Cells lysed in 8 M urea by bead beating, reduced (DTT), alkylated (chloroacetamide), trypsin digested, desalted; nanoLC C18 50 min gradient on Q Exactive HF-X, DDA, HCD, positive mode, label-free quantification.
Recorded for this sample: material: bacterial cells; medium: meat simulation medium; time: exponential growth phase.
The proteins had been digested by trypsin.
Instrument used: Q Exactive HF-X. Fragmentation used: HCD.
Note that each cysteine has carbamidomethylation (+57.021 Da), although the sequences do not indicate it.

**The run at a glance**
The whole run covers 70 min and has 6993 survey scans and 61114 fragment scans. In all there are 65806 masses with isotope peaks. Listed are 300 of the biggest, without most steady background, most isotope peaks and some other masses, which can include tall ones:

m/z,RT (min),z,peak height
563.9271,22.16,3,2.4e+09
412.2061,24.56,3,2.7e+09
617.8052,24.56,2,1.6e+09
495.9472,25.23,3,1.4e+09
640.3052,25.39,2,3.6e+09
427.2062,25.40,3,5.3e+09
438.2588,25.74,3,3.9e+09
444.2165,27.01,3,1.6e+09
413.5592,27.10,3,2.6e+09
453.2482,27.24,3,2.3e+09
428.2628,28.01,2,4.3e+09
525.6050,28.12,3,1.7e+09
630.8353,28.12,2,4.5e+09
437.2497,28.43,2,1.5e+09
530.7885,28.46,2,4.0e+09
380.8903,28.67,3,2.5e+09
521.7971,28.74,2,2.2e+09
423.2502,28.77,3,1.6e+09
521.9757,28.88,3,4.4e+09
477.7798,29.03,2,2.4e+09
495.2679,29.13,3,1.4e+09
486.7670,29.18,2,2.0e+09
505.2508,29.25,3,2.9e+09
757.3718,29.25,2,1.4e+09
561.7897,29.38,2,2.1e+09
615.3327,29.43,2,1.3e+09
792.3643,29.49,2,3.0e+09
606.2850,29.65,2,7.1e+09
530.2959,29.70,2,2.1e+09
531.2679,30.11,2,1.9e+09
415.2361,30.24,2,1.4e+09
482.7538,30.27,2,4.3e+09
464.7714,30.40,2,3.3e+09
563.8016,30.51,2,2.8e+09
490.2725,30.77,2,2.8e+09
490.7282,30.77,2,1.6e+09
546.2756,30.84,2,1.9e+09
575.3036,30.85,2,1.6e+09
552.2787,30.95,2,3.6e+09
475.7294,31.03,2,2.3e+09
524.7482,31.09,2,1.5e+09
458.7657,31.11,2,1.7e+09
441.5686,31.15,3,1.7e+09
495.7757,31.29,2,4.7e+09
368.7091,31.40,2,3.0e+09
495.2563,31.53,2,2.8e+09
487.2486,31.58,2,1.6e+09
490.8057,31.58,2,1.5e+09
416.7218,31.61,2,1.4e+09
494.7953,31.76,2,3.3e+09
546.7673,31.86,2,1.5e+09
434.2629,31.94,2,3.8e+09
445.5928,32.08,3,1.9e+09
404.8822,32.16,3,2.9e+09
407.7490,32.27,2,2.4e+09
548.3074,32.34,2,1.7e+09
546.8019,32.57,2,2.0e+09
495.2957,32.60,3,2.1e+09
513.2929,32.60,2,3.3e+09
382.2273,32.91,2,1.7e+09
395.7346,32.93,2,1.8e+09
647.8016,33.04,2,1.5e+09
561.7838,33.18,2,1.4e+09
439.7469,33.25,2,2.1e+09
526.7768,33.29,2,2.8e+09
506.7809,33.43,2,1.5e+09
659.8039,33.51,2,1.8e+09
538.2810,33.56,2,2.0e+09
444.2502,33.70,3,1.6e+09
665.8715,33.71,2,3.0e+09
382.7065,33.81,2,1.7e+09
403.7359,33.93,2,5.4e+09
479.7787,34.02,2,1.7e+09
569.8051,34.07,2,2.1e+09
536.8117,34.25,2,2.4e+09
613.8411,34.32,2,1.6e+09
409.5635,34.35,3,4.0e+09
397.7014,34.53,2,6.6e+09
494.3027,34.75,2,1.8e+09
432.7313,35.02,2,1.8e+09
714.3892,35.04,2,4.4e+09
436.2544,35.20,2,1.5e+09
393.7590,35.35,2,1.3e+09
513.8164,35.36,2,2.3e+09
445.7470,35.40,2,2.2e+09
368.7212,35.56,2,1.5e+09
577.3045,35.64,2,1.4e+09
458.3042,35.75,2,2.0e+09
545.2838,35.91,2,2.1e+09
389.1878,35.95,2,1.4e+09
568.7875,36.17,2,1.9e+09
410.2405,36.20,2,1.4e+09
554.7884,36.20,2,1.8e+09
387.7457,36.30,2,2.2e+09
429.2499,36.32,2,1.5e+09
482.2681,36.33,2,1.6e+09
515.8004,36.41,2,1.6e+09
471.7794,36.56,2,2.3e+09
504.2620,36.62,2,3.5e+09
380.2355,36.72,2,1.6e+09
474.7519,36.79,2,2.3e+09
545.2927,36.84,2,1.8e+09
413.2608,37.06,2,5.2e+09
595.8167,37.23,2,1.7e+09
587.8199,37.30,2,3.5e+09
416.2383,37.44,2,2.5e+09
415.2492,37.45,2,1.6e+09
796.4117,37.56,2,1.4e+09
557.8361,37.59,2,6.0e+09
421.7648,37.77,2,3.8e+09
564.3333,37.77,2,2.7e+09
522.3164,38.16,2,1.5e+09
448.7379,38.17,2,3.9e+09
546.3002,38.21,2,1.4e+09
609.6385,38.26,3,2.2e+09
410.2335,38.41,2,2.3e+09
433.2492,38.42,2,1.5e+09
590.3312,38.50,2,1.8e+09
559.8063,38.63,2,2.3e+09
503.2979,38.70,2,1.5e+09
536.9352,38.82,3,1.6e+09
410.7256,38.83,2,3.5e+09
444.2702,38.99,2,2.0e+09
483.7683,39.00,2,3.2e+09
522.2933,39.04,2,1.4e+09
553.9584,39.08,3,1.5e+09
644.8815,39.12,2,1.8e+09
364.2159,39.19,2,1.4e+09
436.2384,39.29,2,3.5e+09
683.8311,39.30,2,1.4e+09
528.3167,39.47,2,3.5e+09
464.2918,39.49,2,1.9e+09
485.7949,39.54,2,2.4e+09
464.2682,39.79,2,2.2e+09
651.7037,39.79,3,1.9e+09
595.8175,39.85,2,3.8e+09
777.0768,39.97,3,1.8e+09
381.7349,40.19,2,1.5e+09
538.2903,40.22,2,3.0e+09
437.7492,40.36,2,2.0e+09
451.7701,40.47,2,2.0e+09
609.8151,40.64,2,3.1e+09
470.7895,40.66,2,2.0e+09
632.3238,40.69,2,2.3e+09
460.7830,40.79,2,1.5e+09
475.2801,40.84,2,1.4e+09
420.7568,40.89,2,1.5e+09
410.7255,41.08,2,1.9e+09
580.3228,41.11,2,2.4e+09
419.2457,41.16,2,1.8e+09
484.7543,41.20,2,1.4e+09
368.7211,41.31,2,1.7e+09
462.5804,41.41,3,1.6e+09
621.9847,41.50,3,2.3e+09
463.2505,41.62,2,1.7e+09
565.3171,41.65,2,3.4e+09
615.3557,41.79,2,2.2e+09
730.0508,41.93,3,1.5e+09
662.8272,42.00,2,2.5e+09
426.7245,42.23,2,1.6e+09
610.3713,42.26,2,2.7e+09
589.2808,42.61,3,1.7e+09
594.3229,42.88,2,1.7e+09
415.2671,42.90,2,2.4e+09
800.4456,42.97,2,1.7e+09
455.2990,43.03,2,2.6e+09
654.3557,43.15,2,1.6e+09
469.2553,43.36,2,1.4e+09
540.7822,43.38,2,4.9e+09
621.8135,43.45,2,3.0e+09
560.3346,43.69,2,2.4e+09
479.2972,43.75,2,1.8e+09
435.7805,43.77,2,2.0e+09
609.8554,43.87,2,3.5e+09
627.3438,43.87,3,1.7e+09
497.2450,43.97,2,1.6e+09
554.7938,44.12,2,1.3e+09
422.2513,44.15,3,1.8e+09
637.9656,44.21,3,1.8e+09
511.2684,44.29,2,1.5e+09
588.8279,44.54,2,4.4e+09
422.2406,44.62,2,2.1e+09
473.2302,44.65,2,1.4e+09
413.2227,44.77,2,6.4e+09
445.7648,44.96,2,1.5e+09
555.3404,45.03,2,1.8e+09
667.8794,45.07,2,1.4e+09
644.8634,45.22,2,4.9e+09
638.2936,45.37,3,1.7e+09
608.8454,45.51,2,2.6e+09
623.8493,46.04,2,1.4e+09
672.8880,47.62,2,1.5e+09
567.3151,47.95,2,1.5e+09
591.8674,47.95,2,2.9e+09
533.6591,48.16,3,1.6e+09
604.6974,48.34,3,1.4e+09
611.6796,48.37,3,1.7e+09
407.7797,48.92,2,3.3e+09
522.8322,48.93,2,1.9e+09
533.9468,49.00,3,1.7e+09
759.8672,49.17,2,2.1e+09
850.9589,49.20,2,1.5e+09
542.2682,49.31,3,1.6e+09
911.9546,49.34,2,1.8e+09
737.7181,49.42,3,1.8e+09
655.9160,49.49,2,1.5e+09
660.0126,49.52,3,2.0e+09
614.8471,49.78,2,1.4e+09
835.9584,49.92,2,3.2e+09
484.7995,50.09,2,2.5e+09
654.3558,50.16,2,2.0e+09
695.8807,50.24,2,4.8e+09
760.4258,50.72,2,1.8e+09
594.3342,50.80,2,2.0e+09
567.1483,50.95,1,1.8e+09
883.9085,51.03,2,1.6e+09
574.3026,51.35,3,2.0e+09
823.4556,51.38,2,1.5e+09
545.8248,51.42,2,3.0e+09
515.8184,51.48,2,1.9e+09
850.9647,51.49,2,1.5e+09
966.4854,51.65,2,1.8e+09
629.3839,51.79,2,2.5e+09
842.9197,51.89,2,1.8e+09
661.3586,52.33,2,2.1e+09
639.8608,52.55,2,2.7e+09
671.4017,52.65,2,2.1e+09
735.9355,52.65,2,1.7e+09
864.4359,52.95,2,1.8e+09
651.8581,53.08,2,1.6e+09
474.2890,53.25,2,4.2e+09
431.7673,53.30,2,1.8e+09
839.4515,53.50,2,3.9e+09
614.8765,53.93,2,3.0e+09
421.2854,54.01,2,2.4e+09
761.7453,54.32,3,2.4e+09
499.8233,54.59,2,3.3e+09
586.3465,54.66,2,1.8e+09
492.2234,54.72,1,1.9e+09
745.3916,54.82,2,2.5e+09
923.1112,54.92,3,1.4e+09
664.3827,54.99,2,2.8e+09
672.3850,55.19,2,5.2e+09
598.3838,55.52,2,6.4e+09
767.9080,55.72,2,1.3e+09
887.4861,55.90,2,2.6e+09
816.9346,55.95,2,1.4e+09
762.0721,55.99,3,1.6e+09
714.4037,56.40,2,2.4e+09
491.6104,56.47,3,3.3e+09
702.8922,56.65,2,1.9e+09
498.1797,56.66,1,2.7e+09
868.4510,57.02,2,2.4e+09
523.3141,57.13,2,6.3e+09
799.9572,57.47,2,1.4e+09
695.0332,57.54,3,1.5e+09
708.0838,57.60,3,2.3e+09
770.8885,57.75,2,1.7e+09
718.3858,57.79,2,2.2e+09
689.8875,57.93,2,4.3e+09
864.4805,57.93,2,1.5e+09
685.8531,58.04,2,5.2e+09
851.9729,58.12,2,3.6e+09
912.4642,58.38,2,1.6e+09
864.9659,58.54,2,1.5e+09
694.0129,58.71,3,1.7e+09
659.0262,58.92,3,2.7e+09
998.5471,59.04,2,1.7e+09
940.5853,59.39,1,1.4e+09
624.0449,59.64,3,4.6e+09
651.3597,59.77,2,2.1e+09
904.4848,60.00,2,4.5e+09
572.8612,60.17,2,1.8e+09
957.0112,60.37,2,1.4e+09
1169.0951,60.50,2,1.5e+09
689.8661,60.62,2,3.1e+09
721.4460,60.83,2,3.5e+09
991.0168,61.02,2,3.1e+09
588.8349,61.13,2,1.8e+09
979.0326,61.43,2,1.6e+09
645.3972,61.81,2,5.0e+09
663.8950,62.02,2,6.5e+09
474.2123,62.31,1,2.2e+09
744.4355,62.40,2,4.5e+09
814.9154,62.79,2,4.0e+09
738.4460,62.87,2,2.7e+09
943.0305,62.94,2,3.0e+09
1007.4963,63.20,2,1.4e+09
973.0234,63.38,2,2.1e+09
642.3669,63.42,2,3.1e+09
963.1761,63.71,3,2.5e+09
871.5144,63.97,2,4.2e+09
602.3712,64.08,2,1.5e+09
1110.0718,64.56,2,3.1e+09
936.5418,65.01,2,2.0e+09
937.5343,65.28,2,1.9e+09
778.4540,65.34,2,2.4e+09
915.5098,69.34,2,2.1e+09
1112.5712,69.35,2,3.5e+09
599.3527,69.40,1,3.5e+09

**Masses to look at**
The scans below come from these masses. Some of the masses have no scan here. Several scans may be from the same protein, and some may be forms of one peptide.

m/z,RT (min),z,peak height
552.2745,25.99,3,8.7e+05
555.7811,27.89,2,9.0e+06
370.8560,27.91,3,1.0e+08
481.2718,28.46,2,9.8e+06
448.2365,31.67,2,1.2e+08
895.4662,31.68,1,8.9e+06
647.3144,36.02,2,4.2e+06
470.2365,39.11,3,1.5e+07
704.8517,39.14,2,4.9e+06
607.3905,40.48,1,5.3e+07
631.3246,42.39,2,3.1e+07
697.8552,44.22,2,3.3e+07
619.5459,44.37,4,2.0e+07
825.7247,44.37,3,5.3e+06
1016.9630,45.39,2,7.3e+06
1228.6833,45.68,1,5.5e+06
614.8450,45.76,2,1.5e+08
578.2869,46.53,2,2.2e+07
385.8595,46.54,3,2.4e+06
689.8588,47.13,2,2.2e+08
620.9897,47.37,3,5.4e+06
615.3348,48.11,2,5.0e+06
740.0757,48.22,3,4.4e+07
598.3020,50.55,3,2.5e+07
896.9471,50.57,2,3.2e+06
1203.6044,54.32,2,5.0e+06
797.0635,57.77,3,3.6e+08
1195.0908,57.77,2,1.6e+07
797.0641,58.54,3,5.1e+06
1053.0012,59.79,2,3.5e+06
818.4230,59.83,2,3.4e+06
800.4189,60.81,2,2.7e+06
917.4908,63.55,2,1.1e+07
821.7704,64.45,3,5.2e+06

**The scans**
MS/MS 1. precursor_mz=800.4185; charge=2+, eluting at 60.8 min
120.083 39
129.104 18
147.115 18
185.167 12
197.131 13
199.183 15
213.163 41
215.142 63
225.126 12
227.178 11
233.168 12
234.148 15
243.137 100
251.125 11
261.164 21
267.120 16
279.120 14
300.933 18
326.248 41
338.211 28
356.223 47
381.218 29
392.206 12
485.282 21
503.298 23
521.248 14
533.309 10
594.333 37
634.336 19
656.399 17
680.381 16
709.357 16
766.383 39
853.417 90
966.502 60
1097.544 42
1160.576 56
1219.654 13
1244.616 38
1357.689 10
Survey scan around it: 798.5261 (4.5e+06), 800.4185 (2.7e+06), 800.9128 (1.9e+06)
Annotation:
120.083,imm. F
129.104,y1-H2O
147.115,y1
199.183,int II-CO
215.142,a2
225.126,b2-H2O
227.178,int II
233.168,int IF-CO
234.148,y2
243.137,b2
251.125,int FM-CO
261.164,int IF
279.120,int FM
338.211,b3-H2O
356.223,b3
381.218,y3
392.206,int IFM
485.282,b4-H2O
503.298,b4
594.333,y5
634.336,b5
709.357,y6
766.383,y7
853.417,y8
966.502,y9
1097.544,y10
1244.616,y11
1357.689,y12
Sequence: EIIFMISGN[Deamidated]NVFSK, probability 95%
Source protein: Peptide chain release factor 1 (prfA, A0A2R7ZYJ0)

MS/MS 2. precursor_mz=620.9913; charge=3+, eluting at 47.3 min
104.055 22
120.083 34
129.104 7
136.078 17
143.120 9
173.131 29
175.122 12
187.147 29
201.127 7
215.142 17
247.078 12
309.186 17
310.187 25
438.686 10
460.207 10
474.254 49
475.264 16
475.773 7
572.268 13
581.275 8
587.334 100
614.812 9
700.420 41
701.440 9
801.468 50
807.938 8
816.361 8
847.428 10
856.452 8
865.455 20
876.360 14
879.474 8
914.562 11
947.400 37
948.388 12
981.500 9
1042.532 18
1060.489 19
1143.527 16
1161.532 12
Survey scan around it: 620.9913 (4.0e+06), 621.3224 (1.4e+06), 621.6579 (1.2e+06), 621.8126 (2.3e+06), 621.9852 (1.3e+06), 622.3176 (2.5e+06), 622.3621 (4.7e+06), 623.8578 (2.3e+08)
Annotation:
104.055,imm. M
175.122,y1
187.147,int LT-CO
215.142,int LT
247.078,b2
438.686,b7²⁺
572.268,b10-H2O²⁺
581.275,b10²⁺
587.334,y5
700.420,y6
801.468,y7
807.938,y14²⁺
856.452,y15-H2O²⁺
865.455,y15²⁺
876.360,b7
914.562,y8
947.400,b8
1060.489,b9
1143.527,b10-H2O
1161.532,b10
Sequence: MDETRNEALTILNNAR, probability 99%
Source protein: ATP synthase subunit b (atpF, A0A4R9CM30)

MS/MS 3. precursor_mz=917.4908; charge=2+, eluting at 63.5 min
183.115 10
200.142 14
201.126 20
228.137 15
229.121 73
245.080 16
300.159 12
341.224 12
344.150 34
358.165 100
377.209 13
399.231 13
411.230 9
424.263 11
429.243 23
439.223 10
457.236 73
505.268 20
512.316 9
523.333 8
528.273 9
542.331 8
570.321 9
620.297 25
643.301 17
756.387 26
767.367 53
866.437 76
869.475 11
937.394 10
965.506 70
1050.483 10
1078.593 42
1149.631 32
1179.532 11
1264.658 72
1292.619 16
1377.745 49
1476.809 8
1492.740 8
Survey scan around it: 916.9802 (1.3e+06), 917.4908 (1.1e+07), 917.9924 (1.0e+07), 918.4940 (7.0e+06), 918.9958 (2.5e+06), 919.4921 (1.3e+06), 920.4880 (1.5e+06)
Annotation:
201.126,a2
229.121,b2
245.080,int DE
300.159,int IDA
344.150,int DEV
358.165,b3
377.209,y3
399.231,int VIDA
429.243,a4
439.223,b4-H2O
457.236,b4
505.268,y4
570.321,b5
620.297,y5
756.387,b7
767.367,y6
866.437,y7
869.475,b8
965.506,y8
1078.593,y9
1149.631,y10
1264.658,y11
1377.745,y12
1476.809,y13
Sequence: LDEVIDALVVFDQTEK, probability 99%
Source protein: Peptide chain release factor 1 (prfA, A0A2R7ZYJ0)
Another precursor seems to contribute: NLLTVLELCNEMVER [z=2] - b2 228.137, b3 341.224, y7 937.394, y8 1050.483, y9 1179.532, y10 1292.619, y12 1492.740

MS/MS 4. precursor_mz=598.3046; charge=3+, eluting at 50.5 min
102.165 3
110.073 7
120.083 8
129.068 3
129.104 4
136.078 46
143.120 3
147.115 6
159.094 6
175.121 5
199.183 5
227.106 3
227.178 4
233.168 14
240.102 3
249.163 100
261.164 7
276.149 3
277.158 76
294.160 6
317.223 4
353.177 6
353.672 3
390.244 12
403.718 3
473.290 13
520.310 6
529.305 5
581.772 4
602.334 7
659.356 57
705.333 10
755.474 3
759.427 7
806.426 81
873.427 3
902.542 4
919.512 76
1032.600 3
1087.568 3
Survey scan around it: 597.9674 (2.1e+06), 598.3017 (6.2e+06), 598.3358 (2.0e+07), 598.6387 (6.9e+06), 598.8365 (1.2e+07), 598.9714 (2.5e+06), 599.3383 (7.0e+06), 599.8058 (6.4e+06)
Annotation:
110.073,imm. H
129.068,b2
136.078,imm. Y
147.115,y1
159.094,imm. W
759.427,y6
1087.568,y9
Sequence: AGLDYWNDVAIQYHK, probability 90%
Source protein: Putative tRNA (cytidine(34)-2'-O)-methyltransferase (trmL, A0A4R9CJE0)

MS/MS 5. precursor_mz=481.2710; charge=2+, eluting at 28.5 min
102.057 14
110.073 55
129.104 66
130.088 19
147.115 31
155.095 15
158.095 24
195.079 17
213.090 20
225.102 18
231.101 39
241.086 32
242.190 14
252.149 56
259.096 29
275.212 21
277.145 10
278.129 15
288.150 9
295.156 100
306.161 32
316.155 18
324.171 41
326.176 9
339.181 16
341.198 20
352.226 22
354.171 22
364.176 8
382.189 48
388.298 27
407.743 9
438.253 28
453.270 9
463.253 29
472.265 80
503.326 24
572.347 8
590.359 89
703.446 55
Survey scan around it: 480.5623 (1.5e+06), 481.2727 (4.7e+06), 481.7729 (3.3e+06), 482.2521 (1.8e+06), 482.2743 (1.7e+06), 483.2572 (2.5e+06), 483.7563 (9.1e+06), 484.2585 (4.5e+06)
Annotation:
102.057,a1
129.104,y1-H2O
130.088,y1-NH3
147.115,y1
231.101,a2
241.086,b2-H2O
242.190,int LK
259.096,b2
275.212,y2
316.155,int LSD
352.226,y6²⁺
354.171,b3-H2O
388.298,y3
407.743,y7-H2O²⁺
472.265,prec-H2O²⁺
503.326,y4
572.347,y5-H2O
590.359,y5
703.446,y6
Sequence: EELSDLKK, probability 99%
Source protein: Peptide chain release factor 1 (prfA, A0A2R7ZYJ0)

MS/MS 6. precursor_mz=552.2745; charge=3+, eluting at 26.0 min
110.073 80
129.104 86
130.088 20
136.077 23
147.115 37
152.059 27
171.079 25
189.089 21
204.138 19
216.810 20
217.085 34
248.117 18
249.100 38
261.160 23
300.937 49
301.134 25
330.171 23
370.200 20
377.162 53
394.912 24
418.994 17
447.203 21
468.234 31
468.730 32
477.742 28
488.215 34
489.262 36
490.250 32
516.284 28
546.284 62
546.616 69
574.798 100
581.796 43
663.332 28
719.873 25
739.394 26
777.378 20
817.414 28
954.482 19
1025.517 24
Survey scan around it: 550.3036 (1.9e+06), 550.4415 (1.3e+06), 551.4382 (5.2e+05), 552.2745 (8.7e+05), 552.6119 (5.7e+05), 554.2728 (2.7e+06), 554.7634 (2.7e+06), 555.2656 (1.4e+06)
Annotation:
110.073,imm. H
129.104,y1-H2O
130.088,y1-NH3
136.077,imm. Y
147.115,y1
189.089,a2
217.085,b2
261.160,y2
330.171,b3
370.200,y7²⁺
468.730,y10-H2O²⁺
477.742,y10²⁺
581.796,y12²⁺
663.332,y13²⁺
719.873,y14²⁺
739.394,y7
777.378,y15²⁺
954.482,y10
1025.517,y11
Sequence: TDIYHASGAGGQHVNK, probability 90%
Source protein: Peptide chain release factor 1 (prfA, A0A2R7ZYJ0)

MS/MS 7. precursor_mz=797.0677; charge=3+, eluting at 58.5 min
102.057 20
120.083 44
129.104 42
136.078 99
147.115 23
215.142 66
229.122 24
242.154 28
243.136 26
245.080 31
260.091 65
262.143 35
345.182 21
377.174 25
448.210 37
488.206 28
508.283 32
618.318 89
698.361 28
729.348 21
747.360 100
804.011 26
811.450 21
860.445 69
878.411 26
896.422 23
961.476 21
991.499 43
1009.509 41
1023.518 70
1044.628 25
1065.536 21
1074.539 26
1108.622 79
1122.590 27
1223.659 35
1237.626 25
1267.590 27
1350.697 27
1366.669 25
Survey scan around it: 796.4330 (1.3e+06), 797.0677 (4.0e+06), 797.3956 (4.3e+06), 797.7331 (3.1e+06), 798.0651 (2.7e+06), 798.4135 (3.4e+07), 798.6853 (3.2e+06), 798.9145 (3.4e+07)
Annotation:
102.057,a1
129.104,y1-H2O
136.078,imm. Y
147.115,y1
215.142,a2
229.122,int ID
242.154,int GLA
243.136,b2
245.080,int DE
262.143,y2
377.174,y3
448.210,y4
618.318,y6
729.348,y7-H2O
747.360,y7
860.445,y8
878.411,b9-H2O
896.422,b9
991.499,b10-H2O
1009.509,b10
1023.518,y9
1122.590,b11
1237.626,b12
1267.590,y11
1366.669,b13
Sequence: ELTSEGHAALIDEYIEGLADDK, probability 90%
Source protein: ATP synthase subunit b (atpF, A0A4R9CM30)

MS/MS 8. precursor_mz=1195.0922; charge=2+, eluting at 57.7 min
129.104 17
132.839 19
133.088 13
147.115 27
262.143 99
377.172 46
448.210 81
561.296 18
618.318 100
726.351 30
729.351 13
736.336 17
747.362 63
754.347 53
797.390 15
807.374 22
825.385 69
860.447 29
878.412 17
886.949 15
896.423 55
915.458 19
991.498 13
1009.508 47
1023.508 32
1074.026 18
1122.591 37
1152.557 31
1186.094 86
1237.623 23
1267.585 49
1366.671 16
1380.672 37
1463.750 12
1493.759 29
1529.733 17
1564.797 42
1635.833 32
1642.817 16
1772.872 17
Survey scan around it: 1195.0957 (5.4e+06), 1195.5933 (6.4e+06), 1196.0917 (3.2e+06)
Same neutral mass as scan 7, in a different charge state. Recurring here: scan 7's y2, y3, y4, y6, y7, y8, y9 and y11.
Annotation:
129.104,y1-H2O
147.115,y1
262.143,y2
377.172,y3
448.210,y4
561.296,y5
618.318,y6
726.351,a7
729.351,y7-H2O
736.336,b7-H2O
747.362,y7
754.347,b7
797.390,a8
807.374,b8-H2O
825.385,b8
860.447,y8
878.412,b9-H2O
886.949,y16²⁺
896.423,b9
915.458,y17²⁺
991.498,b10-H2O
1009.508,b10
1023.508,y9
1074.026,y20²⁺
1122.591,b11
1152.557,y10
1186.094,prec-H2O²⁺
1237.623,b12
1267.585,y11
1366.671,b13
1380.672,y12
1493.759,y13
1529.733,b14
1564.797,y14
1635.833,y15
1642.817,b15
Sequence: ELTSEGHAALIDEYIEGLADDK, probability 99%
Source protein: ATP synthase subunit b (atpF, A0A4R9CM30)

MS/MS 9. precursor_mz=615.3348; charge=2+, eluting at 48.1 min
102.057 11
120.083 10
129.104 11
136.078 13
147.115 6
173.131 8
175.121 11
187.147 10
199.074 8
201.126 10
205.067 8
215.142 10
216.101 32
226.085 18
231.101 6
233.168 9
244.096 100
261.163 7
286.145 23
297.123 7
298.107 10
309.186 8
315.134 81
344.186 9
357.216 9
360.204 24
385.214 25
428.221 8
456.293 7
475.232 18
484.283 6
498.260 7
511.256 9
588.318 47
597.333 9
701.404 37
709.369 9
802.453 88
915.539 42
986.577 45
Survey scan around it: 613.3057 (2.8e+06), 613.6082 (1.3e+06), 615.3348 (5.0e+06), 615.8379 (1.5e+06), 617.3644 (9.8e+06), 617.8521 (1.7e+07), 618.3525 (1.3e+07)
Annotation:
102.057,imm. E
175.121,y1
187.147,int LT-CO
215.142,int LT
216.101,a2
226.085,b2-H2O
244.096,b2
297.123,b3-H2O
298.107,b3-NH3
315.134,b3
360.204,y3
428.221,b4
475.232,y4
511.256,b5-H2O
588.318,y5
701.404,y6
802.453,y7
915.539,y8
986.577,y9
Sequence: NEALTILN[Deamidated]NAR, probability 98%
Source protein: ATP synthase subunit b (atpF, A0A4R9CM30)

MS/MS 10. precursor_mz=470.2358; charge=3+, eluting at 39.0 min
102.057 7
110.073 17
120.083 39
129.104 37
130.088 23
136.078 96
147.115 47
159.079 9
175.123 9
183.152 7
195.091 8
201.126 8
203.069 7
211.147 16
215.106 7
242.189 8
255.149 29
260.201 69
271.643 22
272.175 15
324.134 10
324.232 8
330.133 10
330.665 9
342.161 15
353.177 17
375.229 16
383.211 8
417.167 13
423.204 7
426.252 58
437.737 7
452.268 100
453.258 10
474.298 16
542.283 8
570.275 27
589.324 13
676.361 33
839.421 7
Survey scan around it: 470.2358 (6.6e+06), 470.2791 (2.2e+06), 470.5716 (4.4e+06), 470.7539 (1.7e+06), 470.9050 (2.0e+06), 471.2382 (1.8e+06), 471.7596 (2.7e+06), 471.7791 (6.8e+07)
Annotation:
102.057,imm. E
110.073,imm. H
120.083,imm. F
129.104,y1-H2O
130.088,y1-NH3
136.078,imm. Y
147.115,y1
195.091,int GH
203.069,int SD
215.106,int DV
242.189,y2-H2O
260.201,y2
324.134,int GHE
330.133,int DVD
342.161,b3
375.229,y3
417.167,int SDVD
423.204,int GHEV
474.298,y4
542.283,a5
570.275,b5
589.324,y5
676.361,y6
839.421,y7
Sequence: FGHEVYSDVDLK, probability 99%
Source protein: Putative tRNA (cytidine(34)-2'-O)-methyltransferase (trmL, A0A4R9CJE0)

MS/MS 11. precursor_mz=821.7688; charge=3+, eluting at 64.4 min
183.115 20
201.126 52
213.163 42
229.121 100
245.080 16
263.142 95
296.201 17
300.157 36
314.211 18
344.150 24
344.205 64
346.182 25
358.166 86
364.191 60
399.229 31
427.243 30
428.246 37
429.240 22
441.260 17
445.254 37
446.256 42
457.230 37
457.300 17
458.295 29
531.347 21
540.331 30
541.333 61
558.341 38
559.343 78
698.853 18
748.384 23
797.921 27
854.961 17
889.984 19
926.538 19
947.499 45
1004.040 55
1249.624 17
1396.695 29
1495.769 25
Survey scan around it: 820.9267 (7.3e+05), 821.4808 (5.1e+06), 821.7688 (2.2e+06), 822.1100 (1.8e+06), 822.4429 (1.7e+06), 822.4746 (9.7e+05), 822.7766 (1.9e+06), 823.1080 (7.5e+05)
Relative to scan 3, the neutral mass is about 629.32 Da heavier. The peaks in common include that scan's b2 and b3. Moved by the same mass: scan 3's y5 to 1249.624 (y10 here), y6 to 1396.695 (y11 here), y7 to 1495.769 (y12 here).
Annotation:
201.126,a2
229.121,b2
300.157,int IDA
344.150,int DEV
358.166,b3
399.229,int VIDA
698.853,y11²⁺
748.384,y12²⁺
797.921,y13²⁺
889.984,y15²⁺
947.499,y16²⁺
1004.040,y17²⁺
1249.624,y10
1396.695,y11
1495.769,y12
Sequence: LDEVIDALVVFDQTEKLEQMK, probability 90%
Source protein: Peptide chain release factor 1 (prfA, A0A2R7ZYJ0)

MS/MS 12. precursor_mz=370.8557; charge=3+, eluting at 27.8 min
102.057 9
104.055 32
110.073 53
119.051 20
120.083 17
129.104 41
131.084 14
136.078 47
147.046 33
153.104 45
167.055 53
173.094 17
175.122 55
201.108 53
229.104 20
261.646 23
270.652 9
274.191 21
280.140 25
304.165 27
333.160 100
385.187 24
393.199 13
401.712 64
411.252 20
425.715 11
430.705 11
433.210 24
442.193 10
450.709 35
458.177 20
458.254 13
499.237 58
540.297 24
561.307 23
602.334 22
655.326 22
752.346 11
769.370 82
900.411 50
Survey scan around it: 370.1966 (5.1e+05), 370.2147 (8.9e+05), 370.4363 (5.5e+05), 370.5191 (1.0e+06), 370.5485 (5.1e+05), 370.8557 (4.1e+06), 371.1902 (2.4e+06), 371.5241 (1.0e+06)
Annotation:
102.057,imm. E
104.055,imm. M
110.073,imm. H
175.122,y1
201.108,int PM-CO
229.104,int PM
261.646,y4-H2O²⁺
270.652,y4²⁺
274.191,y2
333.160,y8³⁺
385.187,y6²⁺
411.252,y3
442.193,y7-NH3²⁺
450.709,y7²⁺
458.177,int PMND
499.237,y8²⁺
540.297,y4
655.326,y5
752.346,y6-NH3
769.370,y6
900.411,y7
Sequence: IPMNDEHVR, probability 99%
Source protein: Putative tRNA (cytidine(34)-2'-O)-methyltransferase (trmL, A0A4R9CJE0)

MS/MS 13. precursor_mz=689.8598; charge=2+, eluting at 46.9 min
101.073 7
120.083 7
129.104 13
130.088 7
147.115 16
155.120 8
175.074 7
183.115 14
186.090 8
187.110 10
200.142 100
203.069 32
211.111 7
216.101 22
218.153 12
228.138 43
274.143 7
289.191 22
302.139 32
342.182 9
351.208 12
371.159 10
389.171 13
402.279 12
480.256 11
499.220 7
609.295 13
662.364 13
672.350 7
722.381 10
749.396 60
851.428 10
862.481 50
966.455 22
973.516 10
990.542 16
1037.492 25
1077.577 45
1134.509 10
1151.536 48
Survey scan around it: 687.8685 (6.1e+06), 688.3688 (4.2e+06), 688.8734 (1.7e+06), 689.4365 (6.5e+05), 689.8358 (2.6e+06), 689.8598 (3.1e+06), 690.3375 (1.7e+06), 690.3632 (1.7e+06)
Annotation:
101.073,imm. Q
129.104,y1-H2O
130.088,y1-NH3
147.115,y1
175.074,a2
187.110,int VS
200.142,y2-H2O
203.069,b2
216.101,int SQ
218.153,y2
274.143,a3
289.191,y3
302.139,b3
371.159,b4-H2O
389.171,b4
402.279,y4
499.220,b5-H2O
662.364,y6
749.396,y7
862.481,y8
973.516,y9-NH3
990.542,y9
1077.577,y10
Sequence: SDVSQLSMEIAAK, probability 99%
Source protein: ATP synthase subunit b (atpF, A0A4R9CM30)
Another precursor seems to contribute: NLNADEIEEGFK [z=2] - b2 228.138, b3 342.182, y3 351.208, y5 609.295, y6 722.381, y7 851.428, y8 966.455, y9 1037.492, y10 1151.536

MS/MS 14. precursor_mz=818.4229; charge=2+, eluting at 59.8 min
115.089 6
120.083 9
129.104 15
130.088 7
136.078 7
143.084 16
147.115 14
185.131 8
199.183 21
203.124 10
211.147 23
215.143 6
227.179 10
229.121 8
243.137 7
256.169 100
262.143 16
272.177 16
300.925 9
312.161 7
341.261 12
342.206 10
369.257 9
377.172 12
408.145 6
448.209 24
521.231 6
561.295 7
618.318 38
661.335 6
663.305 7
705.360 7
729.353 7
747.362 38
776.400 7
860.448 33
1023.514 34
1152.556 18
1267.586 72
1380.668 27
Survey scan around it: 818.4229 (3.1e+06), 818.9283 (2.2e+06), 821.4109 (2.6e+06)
Compared with scan 8, this peptide measures about 753.34 Da lighter. The peaks in common include that scan's y5, y6, y7, y8, y9, y10, y11 and y12. Shifted by that mass: that scan's b9 to 143.084 (b2 here), b10 to 256.169 (b3 here), b11 to 369.257 (b4 here), b14 to 776.400 (b7 here).
Annotation:
115.089,a2
129.104,y1-H2O
130.088,y1-NH3
136.078,imm. Y
143.084,b2
147.115,y1
185.131,int AL
199.183,int LI-CO
215.143,int IE-CO
227.179,int LI
229.121,int ID
243.137,int IE
256.169,b3
262.143,y2
341.261,a4
342.206,int LID
369.257,b4
377.172,y3
408.145,int DEY
448.209,y4
521.231,int IDEY
561.295,y5
618.318,y6
729.353,y7-H2O
747.362,y7
776.400,b7
860.448,y8
1023.514,y9
1152.556,y10
1267.586,y11
1380.668,y12
Sequence: AALIDEYIEGLADDK, probability 99%
Source protein: ATP synthase subunit b (atpF, A0A4R9CM30)

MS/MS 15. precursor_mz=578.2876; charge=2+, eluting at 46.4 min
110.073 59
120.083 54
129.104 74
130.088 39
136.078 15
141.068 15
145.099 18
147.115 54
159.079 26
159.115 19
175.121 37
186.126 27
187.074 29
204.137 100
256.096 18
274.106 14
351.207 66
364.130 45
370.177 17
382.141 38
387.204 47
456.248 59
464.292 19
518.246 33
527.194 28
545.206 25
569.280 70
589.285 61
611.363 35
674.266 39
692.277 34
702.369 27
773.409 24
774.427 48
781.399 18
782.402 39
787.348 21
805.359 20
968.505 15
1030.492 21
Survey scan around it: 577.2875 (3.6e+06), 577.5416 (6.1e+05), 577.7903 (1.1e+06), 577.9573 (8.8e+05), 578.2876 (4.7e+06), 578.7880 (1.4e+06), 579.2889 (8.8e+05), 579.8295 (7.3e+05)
Annotation:
110.073,imm. H
120.083,imm. F
129.104,y1-H2O
130.088,y1-NH3
136.078,imm. Y
147.115,y1
186.126,y2-H2O
204.137,y2
351.207,y3
364.130,b3-H2O
382.141,b3
456.248,y7²⁺
464.292,y4
527.194,b4-H2O
545.206,b4
569.280,prec-H2O²⁺
611.363,y5
674.266,b5-H2O
692.277,b5
774.427,y6
787.348,b6-H2O
805.359,b6
Sequence: EDHYFIFGK, probability 99%
Source protein: Putative tRNA (cytidine(34)-2'-O)-methyltransferase (trmL, A0A4R9CJE0)
Another precursor seems to contribute: TAQFHCTLALAMPDR [z=3] - y1 175.121, y3 387.204, y4 518.246, y5 589.285, y6 702.369, y7 773.409, b9 1030.492

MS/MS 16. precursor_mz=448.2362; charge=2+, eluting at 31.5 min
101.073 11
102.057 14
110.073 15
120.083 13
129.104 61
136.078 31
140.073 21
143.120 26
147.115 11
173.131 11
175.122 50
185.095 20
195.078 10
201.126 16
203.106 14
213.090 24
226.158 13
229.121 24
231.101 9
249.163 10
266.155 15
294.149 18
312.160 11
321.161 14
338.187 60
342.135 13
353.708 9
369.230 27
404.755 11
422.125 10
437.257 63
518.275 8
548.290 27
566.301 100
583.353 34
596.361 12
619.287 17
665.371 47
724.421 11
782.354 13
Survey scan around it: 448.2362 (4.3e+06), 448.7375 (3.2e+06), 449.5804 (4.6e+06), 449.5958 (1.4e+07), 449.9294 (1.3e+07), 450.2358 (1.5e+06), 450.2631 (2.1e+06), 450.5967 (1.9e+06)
Annotation:
102.057,a1
136.078,imm. Y
173.131,int TV-CO
175.122,y1
201.126,int TV
203.106,a2
213.090,b2-H2O
229.121,int VE
231.101,b2
312.160,b3-H2O
321.161,y2-NH3
338.187,y2
437.257,y3
548.290,y4-H2O
566.301,y4
665.371,y5
Sequence: ETVEVYR, probability 99%
Source protein: Peptide chain release factor 1 (prfA, A0A2R7ZYJ0)

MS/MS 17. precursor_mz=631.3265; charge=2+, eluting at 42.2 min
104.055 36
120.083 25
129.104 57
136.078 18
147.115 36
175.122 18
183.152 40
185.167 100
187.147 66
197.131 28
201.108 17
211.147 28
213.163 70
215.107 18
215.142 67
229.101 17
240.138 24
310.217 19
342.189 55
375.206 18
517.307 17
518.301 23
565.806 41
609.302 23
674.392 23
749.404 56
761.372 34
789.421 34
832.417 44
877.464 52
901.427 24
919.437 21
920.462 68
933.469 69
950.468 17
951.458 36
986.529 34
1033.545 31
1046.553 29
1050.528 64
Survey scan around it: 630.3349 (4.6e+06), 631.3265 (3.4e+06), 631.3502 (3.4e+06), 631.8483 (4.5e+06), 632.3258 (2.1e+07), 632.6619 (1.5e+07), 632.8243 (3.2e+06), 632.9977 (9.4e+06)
Annotation:
104.055,imm. M
129.104,y1-H2O
147.115,y1
201.108,a2
229.101,b2
342.189,b3
518.301,y5
565.806,y11²⁺
674.392,y7
789.421,y8
920.462,y9
1033.545,y10
Sequence: MPIMDGVAATQK, probability 99%
Source protein: Response regulator transcription factor (MX635_10310, A0AAW8RD10)

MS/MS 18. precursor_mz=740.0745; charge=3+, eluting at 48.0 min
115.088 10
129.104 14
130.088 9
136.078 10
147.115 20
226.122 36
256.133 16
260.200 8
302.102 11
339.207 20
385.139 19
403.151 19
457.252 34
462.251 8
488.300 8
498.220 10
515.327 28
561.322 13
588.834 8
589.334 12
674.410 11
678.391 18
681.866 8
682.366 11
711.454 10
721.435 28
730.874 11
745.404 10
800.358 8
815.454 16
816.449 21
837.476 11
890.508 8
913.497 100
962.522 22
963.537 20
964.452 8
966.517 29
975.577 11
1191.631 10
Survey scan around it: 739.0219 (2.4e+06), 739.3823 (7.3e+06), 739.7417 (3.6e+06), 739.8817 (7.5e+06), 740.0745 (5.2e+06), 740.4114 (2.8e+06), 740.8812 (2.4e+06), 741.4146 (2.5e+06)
Annotation:
136.078,imm. Y
339.207,int PQI
457.252,y9²⁺
462.251,b4
561.322,b5
674.410,b6
681.866,y13-H2O²⁺
682.366,y13-NH3²⁺
745.404,y7
816.449,y8
837.476,b7
913.497,y9
966.517,b8
1191.631,b10
Sequence: PNHIVLYEPQIPANTGNIAR as its M+1 isotope, probability 90%
Source protein: Putative tRNA (cytidine(34)-2'-O)-methyltransferase (trmL, A0A4R9CJE0)

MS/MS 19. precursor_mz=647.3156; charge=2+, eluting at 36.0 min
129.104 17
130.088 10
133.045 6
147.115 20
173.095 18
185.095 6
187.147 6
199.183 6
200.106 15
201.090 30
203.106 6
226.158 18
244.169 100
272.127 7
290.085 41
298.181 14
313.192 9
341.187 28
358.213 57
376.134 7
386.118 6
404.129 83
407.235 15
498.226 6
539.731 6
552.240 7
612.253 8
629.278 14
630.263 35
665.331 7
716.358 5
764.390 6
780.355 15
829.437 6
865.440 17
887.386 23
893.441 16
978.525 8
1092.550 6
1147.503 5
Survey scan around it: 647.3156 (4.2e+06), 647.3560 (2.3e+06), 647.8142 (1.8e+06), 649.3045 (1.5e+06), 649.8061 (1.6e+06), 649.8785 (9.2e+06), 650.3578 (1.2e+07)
Annotation:
129.104,y1-H2O
130.088,y1-NH3
147.115,y1
173.095,a2
201.090,b2
272.127,b3
552.240,y4
665.331,y5
716.358,y6-CH4SO
780.355,y6
829.437,y7-CH4SO
893.441,y7
1092.550,y9
Sequence: AEAQLDIEM[Oxidation]EK as its M+1 isotope, probability 99%
Source protein: ATP synthase subunit b (atpF, A0A4R9CM30)

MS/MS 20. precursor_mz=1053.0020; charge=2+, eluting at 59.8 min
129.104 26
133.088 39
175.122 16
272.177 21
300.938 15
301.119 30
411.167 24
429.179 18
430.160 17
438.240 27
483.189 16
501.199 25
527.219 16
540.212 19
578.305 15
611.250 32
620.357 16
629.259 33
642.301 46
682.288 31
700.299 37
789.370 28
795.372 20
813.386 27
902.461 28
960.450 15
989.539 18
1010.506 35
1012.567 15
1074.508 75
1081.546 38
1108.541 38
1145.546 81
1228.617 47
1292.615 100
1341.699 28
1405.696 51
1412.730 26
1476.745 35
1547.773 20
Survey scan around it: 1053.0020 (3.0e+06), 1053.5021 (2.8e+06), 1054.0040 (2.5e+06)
Annotation:
129.104,y1-H2O
301.119,int AGGD
411.167,b6-H2O
429.179,b6
438.240,y3
540.212,b7-H2O
578.305,y5-CH4SO
611.250,b8-H2O
629.259,b8
642.301,y5
682.288,b9-H2O
700.299,b9
789.370,y6
795.372,b10-H2O
813.386,b10
902.461,y7
960.450,b11
1010.506,y9-CH4SO
1074.508,y9
1081.546,y10-CH4SO
1145.546,y10
1228.617,y11-CH4SO
1292.615,y11
1341.699,y12-CH4SO
1405.696,y12
1476.745,y13
1547.773,y14
Sequence: GAAGGDEAALFAGDLFGM[Oxidation]YQK, probability 99%
Source protein: Peptide chain release factor 1 (prfA, A0A2R7ZYJ0)

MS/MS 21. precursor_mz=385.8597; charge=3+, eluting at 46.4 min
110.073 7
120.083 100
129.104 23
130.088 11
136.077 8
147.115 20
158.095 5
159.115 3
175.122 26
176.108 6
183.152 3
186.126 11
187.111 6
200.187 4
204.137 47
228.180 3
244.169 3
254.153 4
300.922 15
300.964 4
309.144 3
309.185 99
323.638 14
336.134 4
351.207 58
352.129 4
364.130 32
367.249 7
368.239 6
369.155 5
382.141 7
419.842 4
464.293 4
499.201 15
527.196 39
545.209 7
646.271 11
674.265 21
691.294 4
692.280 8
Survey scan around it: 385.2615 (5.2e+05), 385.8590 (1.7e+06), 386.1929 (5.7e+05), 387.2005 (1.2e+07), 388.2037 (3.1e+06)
The same neutral mass as scan 15, in a different charge state and at about the same time. The peaks in common include scan 15's b3, b4, b5, y1, y2, y3 and y4.
Annotation:
110.073,imm. H
120.083,imm. F
129.104,y1-H2O
130.088,y1-NH3
136.077,imm. Y
147.115,y1
176.108,y3²⁺
186.126,y2-H2O
187.111,y2-NH3
204.137,y2
351.207,y3
364.130,b3-H2O
382.141,b3
464.293,y4
527.196,b4-H2O
545.209,b4
674.265,b5-H2O
692.280,b5
Sequence: EDHYFIFGK, probability 99%
Source protein: Putative tRNA (cytidine(34)-2'-O)-methyltransferase (trmL, A0A4R9CJE0)

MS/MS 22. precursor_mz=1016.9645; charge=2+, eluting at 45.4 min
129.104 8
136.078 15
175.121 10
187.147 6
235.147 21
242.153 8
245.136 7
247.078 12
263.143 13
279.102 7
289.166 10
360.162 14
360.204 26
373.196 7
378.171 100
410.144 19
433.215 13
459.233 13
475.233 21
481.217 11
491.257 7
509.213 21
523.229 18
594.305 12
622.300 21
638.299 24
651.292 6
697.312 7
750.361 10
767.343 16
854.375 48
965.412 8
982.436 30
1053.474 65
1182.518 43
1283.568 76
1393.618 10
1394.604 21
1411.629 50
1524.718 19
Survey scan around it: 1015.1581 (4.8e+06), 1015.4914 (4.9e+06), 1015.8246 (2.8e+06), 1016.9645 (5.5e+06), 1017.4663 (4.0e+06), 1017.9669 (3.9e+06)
Annotation:
136.078,imm. Y
175.121,y1
235.147,a2
242.153,int LQ
245.136,int ML
247.078,int DM
263.143,b2
279.102,int YD
289.166,y2
360.162,b3-H2O
360.204,y3
373.196,int MLQ
378.171,b3
410.144,int YDM
475.233,y4
481.217,a4
509.213,b4
523.229,int YDML
594.305,a5
622.300,b5
638.299,y5
697.312,y12-H2O²⁺
750.361,b6
767.343,y6
854.375,y7
965.412,y8-NH3
982.436,y8
1053.474,y9
1182.518,y10
1283.568,y11
1393.618,y12-H2O
1394.604,y12-NH3
1411.629,y12
1524.718,y13
Sequence: VYDMLQTEAQSEYDANR, probability 99%
Source protein: Peptide chain release factor 1 (prfA, A0A2R7ZYJ0)

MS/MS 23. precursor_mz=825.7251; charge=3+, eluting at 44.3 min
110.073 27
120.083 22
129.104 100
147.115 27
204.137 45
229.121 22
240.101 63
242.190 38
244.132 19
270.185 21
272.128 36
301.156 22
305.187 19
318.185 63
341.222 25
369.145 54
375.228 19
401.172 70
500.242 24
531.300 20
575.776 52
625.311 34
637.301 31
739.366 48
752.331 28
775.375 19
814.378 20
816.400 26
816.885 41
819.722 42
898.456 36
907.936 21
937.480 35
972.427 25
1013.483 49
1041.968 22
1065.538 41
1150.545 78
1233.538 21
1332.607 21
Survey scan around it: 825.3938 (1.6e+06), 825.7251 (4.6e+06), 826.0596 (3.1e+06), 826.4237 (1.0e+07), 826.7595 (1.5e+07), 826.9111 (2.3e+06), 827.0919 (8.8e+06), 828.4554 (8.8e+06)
Annotation:
110.073,imm. H
120.083,imm. F
229.121,y2-H2O
240.101,b2-NH3
369.145,b3-NH3
375.228,y3
819.722,prec-H2O³⁺
907.936,y15²⁺
1041.968,b17-H2O²⁺
Sequence: QQEFQNMELTHHYGEIDKLD, probability 60%
Source protein: Putative tRNA (cytidine(34)-2'-O)-methyltransferase (trmL, A0A4R9CJE0), if the peptide is right

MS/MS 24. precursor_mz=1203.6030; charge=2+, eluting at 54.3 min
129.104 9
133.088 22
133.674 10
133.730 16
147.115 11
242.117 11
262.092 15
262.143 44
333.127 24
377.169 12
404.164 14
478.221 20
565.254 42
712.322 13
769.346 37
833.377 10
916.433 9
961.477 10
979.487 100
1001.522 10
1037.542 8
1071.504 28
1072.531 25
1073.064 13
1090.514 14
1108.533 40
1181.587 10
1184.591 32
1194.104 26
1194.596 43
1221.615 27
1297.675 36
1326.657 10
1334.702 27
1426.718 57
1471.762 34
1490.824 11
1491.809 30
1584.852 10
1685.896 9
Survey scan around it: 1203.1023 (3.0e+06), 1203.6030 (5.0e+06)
Annotation:
129.104,y1-H2O
147.115,y1
262.092,b2
262.143,y2
333.127,b3
377.169,y3
404.164,b4
478.221,y4
565.254,y5
712.322,y6
769.346,y7
916.433,b9-H2O
961.477,y9-H2O
979.487,y9
1001.522,y18²⁺
1071.504,b10
1072.531,b20²⁺
1090.514,y10-H2O
1108.533,y10
1184.591,b11
1194.104,prec-H2O²⁺
1194.596,prec-NH3²⁺
1221.615,y11
1297.675,b12
1334.702,y12
1426.718,b13
1471.762,y13
1584.852,y14
1685.896,y15
Sequence: TCAATNTTLHLIEPLGFSTDDK as its M+1 isotope, probability 99%
Source protein: Putative tRNA (cytidine(34)-2'-O)-methyltransferase (trmL, A0A4R9CJE0)

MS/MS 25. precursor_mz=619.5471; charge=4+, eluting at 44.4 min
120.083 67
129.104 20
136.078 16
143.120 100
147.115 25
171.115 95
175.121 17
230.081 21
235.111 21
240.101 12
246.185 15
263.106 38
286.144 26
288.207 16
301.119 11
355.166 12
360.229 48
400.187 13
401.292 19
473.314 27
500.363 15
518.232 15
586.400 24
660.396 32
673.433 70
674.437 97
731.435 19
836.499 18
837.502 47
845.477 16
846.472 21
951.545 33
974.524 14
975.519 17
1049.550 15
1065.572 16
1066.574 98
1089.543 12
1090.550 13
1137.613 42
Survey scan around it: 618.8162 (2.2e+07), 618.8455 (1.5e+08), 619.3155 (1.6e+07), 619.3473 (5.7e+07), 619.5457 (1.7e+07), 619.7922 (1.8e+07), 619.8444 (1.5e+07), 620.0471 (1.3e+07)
Annotation:
120.083,imm. F
136.078,imm. Y
240.101,b2-NH3
Sequence: QQEFQNMELTHHYGEIDKLD, probability 60%
Source protein: Putative tRNA (cytidine(34)-2'-O)-methyltransferase (trmL, A0A4R9CJE0), if the peptide is right

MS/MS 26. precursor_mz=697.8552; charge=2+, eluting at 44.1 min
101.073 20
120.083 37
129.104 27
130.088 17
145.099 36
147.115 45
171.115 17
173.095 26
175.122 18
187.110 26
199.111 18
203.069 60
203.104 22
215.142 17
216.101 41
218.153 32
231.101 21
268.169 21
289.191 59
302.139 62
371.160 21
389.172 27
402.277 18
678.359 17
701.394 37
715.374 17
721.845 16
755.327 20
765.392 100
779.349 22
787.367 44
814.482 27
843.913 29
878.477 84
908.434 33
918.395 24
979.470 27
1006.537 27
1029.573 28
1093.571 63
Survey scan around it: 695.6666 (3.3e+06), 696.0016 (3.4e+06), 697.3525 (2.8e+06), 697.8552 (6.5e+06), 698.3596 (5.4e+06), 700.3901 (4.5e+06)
Against scan 13, this peptide measures about 15.99 Da heavier. The peaks in common include that scan's b2, b3, b4, y1, y2, y3 and y4. Moved by the same mass: that scan's y6 to 678.359, y7 to 765.392, y8 to 878.477, y9 to 1006.537, y10 to 1093.571.
Annotation:
101.073,imm. Q
129.104,y1-H2O
130.088,y1-NH3
147.115,y1
187.110,int VS
203.069,b2
216.101,int SQ
218.153,y2
289.191,y3
302.139,b3
371.160,b4-H2O
389.172,b4
402.277,y4
678.359,y6
701.394,y7-CH4SO
765.392,y7
814.482,y8-CH4SO
878.477,y8
1006.537,y9
1029.573,y10-CH4SO
1093.571,y10
Sequence: SDVSQLSM[Oxidation]EIAAK, probability 99%
Source protein: ATP synthase subunit b (atpF, A0A4R9CM30)

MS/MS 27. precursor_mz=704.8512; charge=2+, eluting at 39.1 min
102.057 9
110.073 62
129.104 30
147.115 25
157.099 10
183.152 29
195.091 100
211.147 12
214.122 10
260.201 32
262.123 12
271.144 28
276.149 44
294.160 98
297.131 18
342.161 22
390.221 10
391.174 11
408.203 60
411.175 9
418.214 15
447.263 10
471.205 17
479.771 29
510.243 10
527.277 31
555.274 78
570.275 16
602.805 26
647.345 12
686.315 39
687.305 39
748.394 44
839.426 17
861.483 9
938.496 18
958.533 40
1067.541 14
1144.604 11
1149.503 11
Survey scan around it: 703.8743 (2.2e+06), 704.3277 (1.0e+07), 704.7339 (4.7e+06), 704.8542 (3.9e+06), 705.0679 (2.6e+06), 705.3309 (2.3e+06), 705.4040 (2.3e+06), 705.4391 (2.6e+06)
The same neutral mass as scan 10, in a different charge state and at about the same time. Recurring here: scan 10's b3, b5, y1, y2 and y7.
Annotation:
102.057,imm. E
110.073,imm. H
129.104,y1-H2O
147.115,y1
260.201,y2
342.161,b3
471.205,b4
570.275,b5
602.805,y10²⁺
839.426,y7
938.496,y8
1067.541,y9
1149.503,b10
Sequence: FGHEVYSDVDLK, probability 99%
Source protein: Putative tRNA (cytidine(34)-2'-O)-methyltransferase (trmL, A0A4R9CJE0)
Another precursor seems to contribute: QTITKPTVVGEPITAETAQK [z=3] - y4 447.263, y6 647.345, y7 748.394, y8 861.483, y9 958.533, y11 1144.604

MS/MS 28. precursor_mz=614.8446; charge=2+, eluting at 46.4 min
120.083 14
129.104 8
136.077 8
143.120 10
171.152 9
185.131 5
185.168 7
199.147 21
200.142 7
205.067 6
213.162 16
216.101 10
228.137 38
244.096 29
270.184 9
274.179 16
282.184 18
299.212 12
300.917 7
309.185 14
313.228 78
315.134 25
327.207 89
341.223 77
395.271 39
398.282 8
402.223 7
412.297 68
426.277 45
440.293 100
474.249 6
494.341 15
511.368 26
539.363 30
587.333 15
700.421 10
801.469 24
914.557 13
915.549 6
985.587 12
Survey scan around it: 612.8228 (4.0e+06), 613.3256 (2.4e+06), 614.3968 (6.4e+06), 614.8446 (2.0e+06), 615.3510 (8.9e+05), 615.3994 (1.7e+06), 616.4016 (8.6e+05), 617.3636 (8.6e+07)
Compared with scan 9, the neutral mass is about 0.98 Da lighter. Recurring here: scan 9's b2 and b3. Moved by the same mass: scan 9's y4 to 474.249, y5 to 587.333, y6 to 700.421, y7 to 801.469, y8 to 914.557.
Annotation:
216.101,a2
244.096,b2
315.134,b3
474.249,y4
587.333,y5
700.421,y6
801.469,y7
914.557,y8
985.587,y9
Sequence: NEALTILNNAR, probability 99%
Source protein: ATP synthase subunit b (atpF, A0A4R9CM30)

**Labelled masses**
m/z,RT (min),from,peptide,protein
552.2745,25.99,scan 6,TDIYHASGAGGQHVNK,prfA
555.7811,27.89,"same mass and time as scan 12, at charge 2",IPMNDEHVR,trmL
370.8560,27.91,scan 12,IPMNDEHVR,trmL
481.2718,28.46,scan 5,EELSDLKK,prfA
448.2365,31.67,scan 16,ETVEVYR,prfA
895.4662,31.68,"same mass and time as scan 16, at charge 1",ETVEVYR,prfA
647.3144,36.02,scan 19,AEAQLDIEM[Oxidation]EK as its M+1 isotope,atpF
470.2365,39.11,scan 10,FGHEVYSDVDLK,trmL
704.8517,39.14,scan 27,FGHEVYSDVDLK,trmL
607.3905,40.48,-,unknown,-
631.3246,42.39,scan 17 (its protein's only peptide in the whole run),MPIMDGVAATQK,Response regulator transcription factor (A0AAW8RD10) (rests on one peptide)
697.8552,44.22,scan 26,SDVSQLSM[Oxidation]EIAAK,atpF
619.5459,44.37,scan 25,QQEFQNMELTHHYGEIDKLD (uncertain),"trmL, if the peptide is right"
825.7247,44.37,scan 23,QQEFQNMELTHHYGEIDKLD (uncertain),"trmL, if the peptide is right"
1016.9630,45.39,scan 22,VYDMLQTEAQSEYDANR,prfA
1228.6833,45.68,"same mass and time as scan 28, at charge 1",NEALTILNNAR,atpF
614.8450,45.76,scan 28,NEALTILNNAR,atpF
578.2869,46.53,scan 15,EDHYFIFGK,trmL
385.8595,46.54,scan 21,EDHYFIFGK,trmL
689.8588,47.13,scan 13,SDVSQLSMEIAAK,atpF
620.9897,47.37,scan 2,MDETRNEALTILNNAR,atpF
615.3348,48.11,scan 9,NEALTILN[Deamidated]NAR,atpF
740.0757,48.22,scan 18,PNHIVLYEPQIPANTGNIAR as its M+1 isotope,trmL
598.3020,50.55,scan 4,AGLDYWNDVAIQYHK,trmL
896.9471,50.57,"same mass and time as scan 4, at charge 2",AGLDYWNDVAIQYHK,trmL
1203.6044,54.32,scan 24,TCAATNTTLHLIEPLGFSTDDK as its M+1 isotope,trmL
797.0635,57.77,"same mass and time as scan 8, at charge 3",ELTSEGHAALIDEYIEGLADDK,atpF
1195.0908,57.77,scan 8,ELTSEGHAALIDEYIEGLADDK,atpF
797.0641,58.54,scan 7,ELTSEGHAALIDEYIEGLADDK,atpF
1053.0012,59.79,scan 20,GAAGGDEAALFAGDLFGM[Oxidation]YQK,prfA
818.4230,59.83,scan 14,AALIDEYIEGLADDK,atpF
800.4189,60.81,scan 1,EIIFMISGN[Deamidated]NVFSK,prfA
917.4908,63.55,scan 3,LDEVIDALVVFDQTEK,prfA
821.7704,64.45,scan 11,LDEVIDALVVFDQTEKLEQMK,prfA

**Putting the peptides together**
- Scans 1, 3, 5, 6, 11, 16, 20 and 22: 8 peptides of Peptide chain release factor 1 (prfA, A0A2R7ZYJ0). These scans cover residues 43-49, 79-86, 116-136, 160-173, 222-237, 276-292 and 335-355 of its 358 residues.
- Scans 2, 7, 8, 9, 13, 14, 19, 26 and 28: 6 peptides of ATP synthase subunit b (atpF, A0A4R9CM30). These scans cover residues 73-88, 111-121, 130-142 and 147-168 of its 168 residues.
- Scans 4, 10, 12, 15, 18, 21, 24 and 27: 6 peptides of Putative tRNA (cytidine(34)-2'-O)-methyltransferase (trmL, A0A4R9CJE0). These scans cover residues 2-43, 48-62, 82-93, 97-105 and 125-133 of its 170 residues. Scans 23 and 25 may belong here too.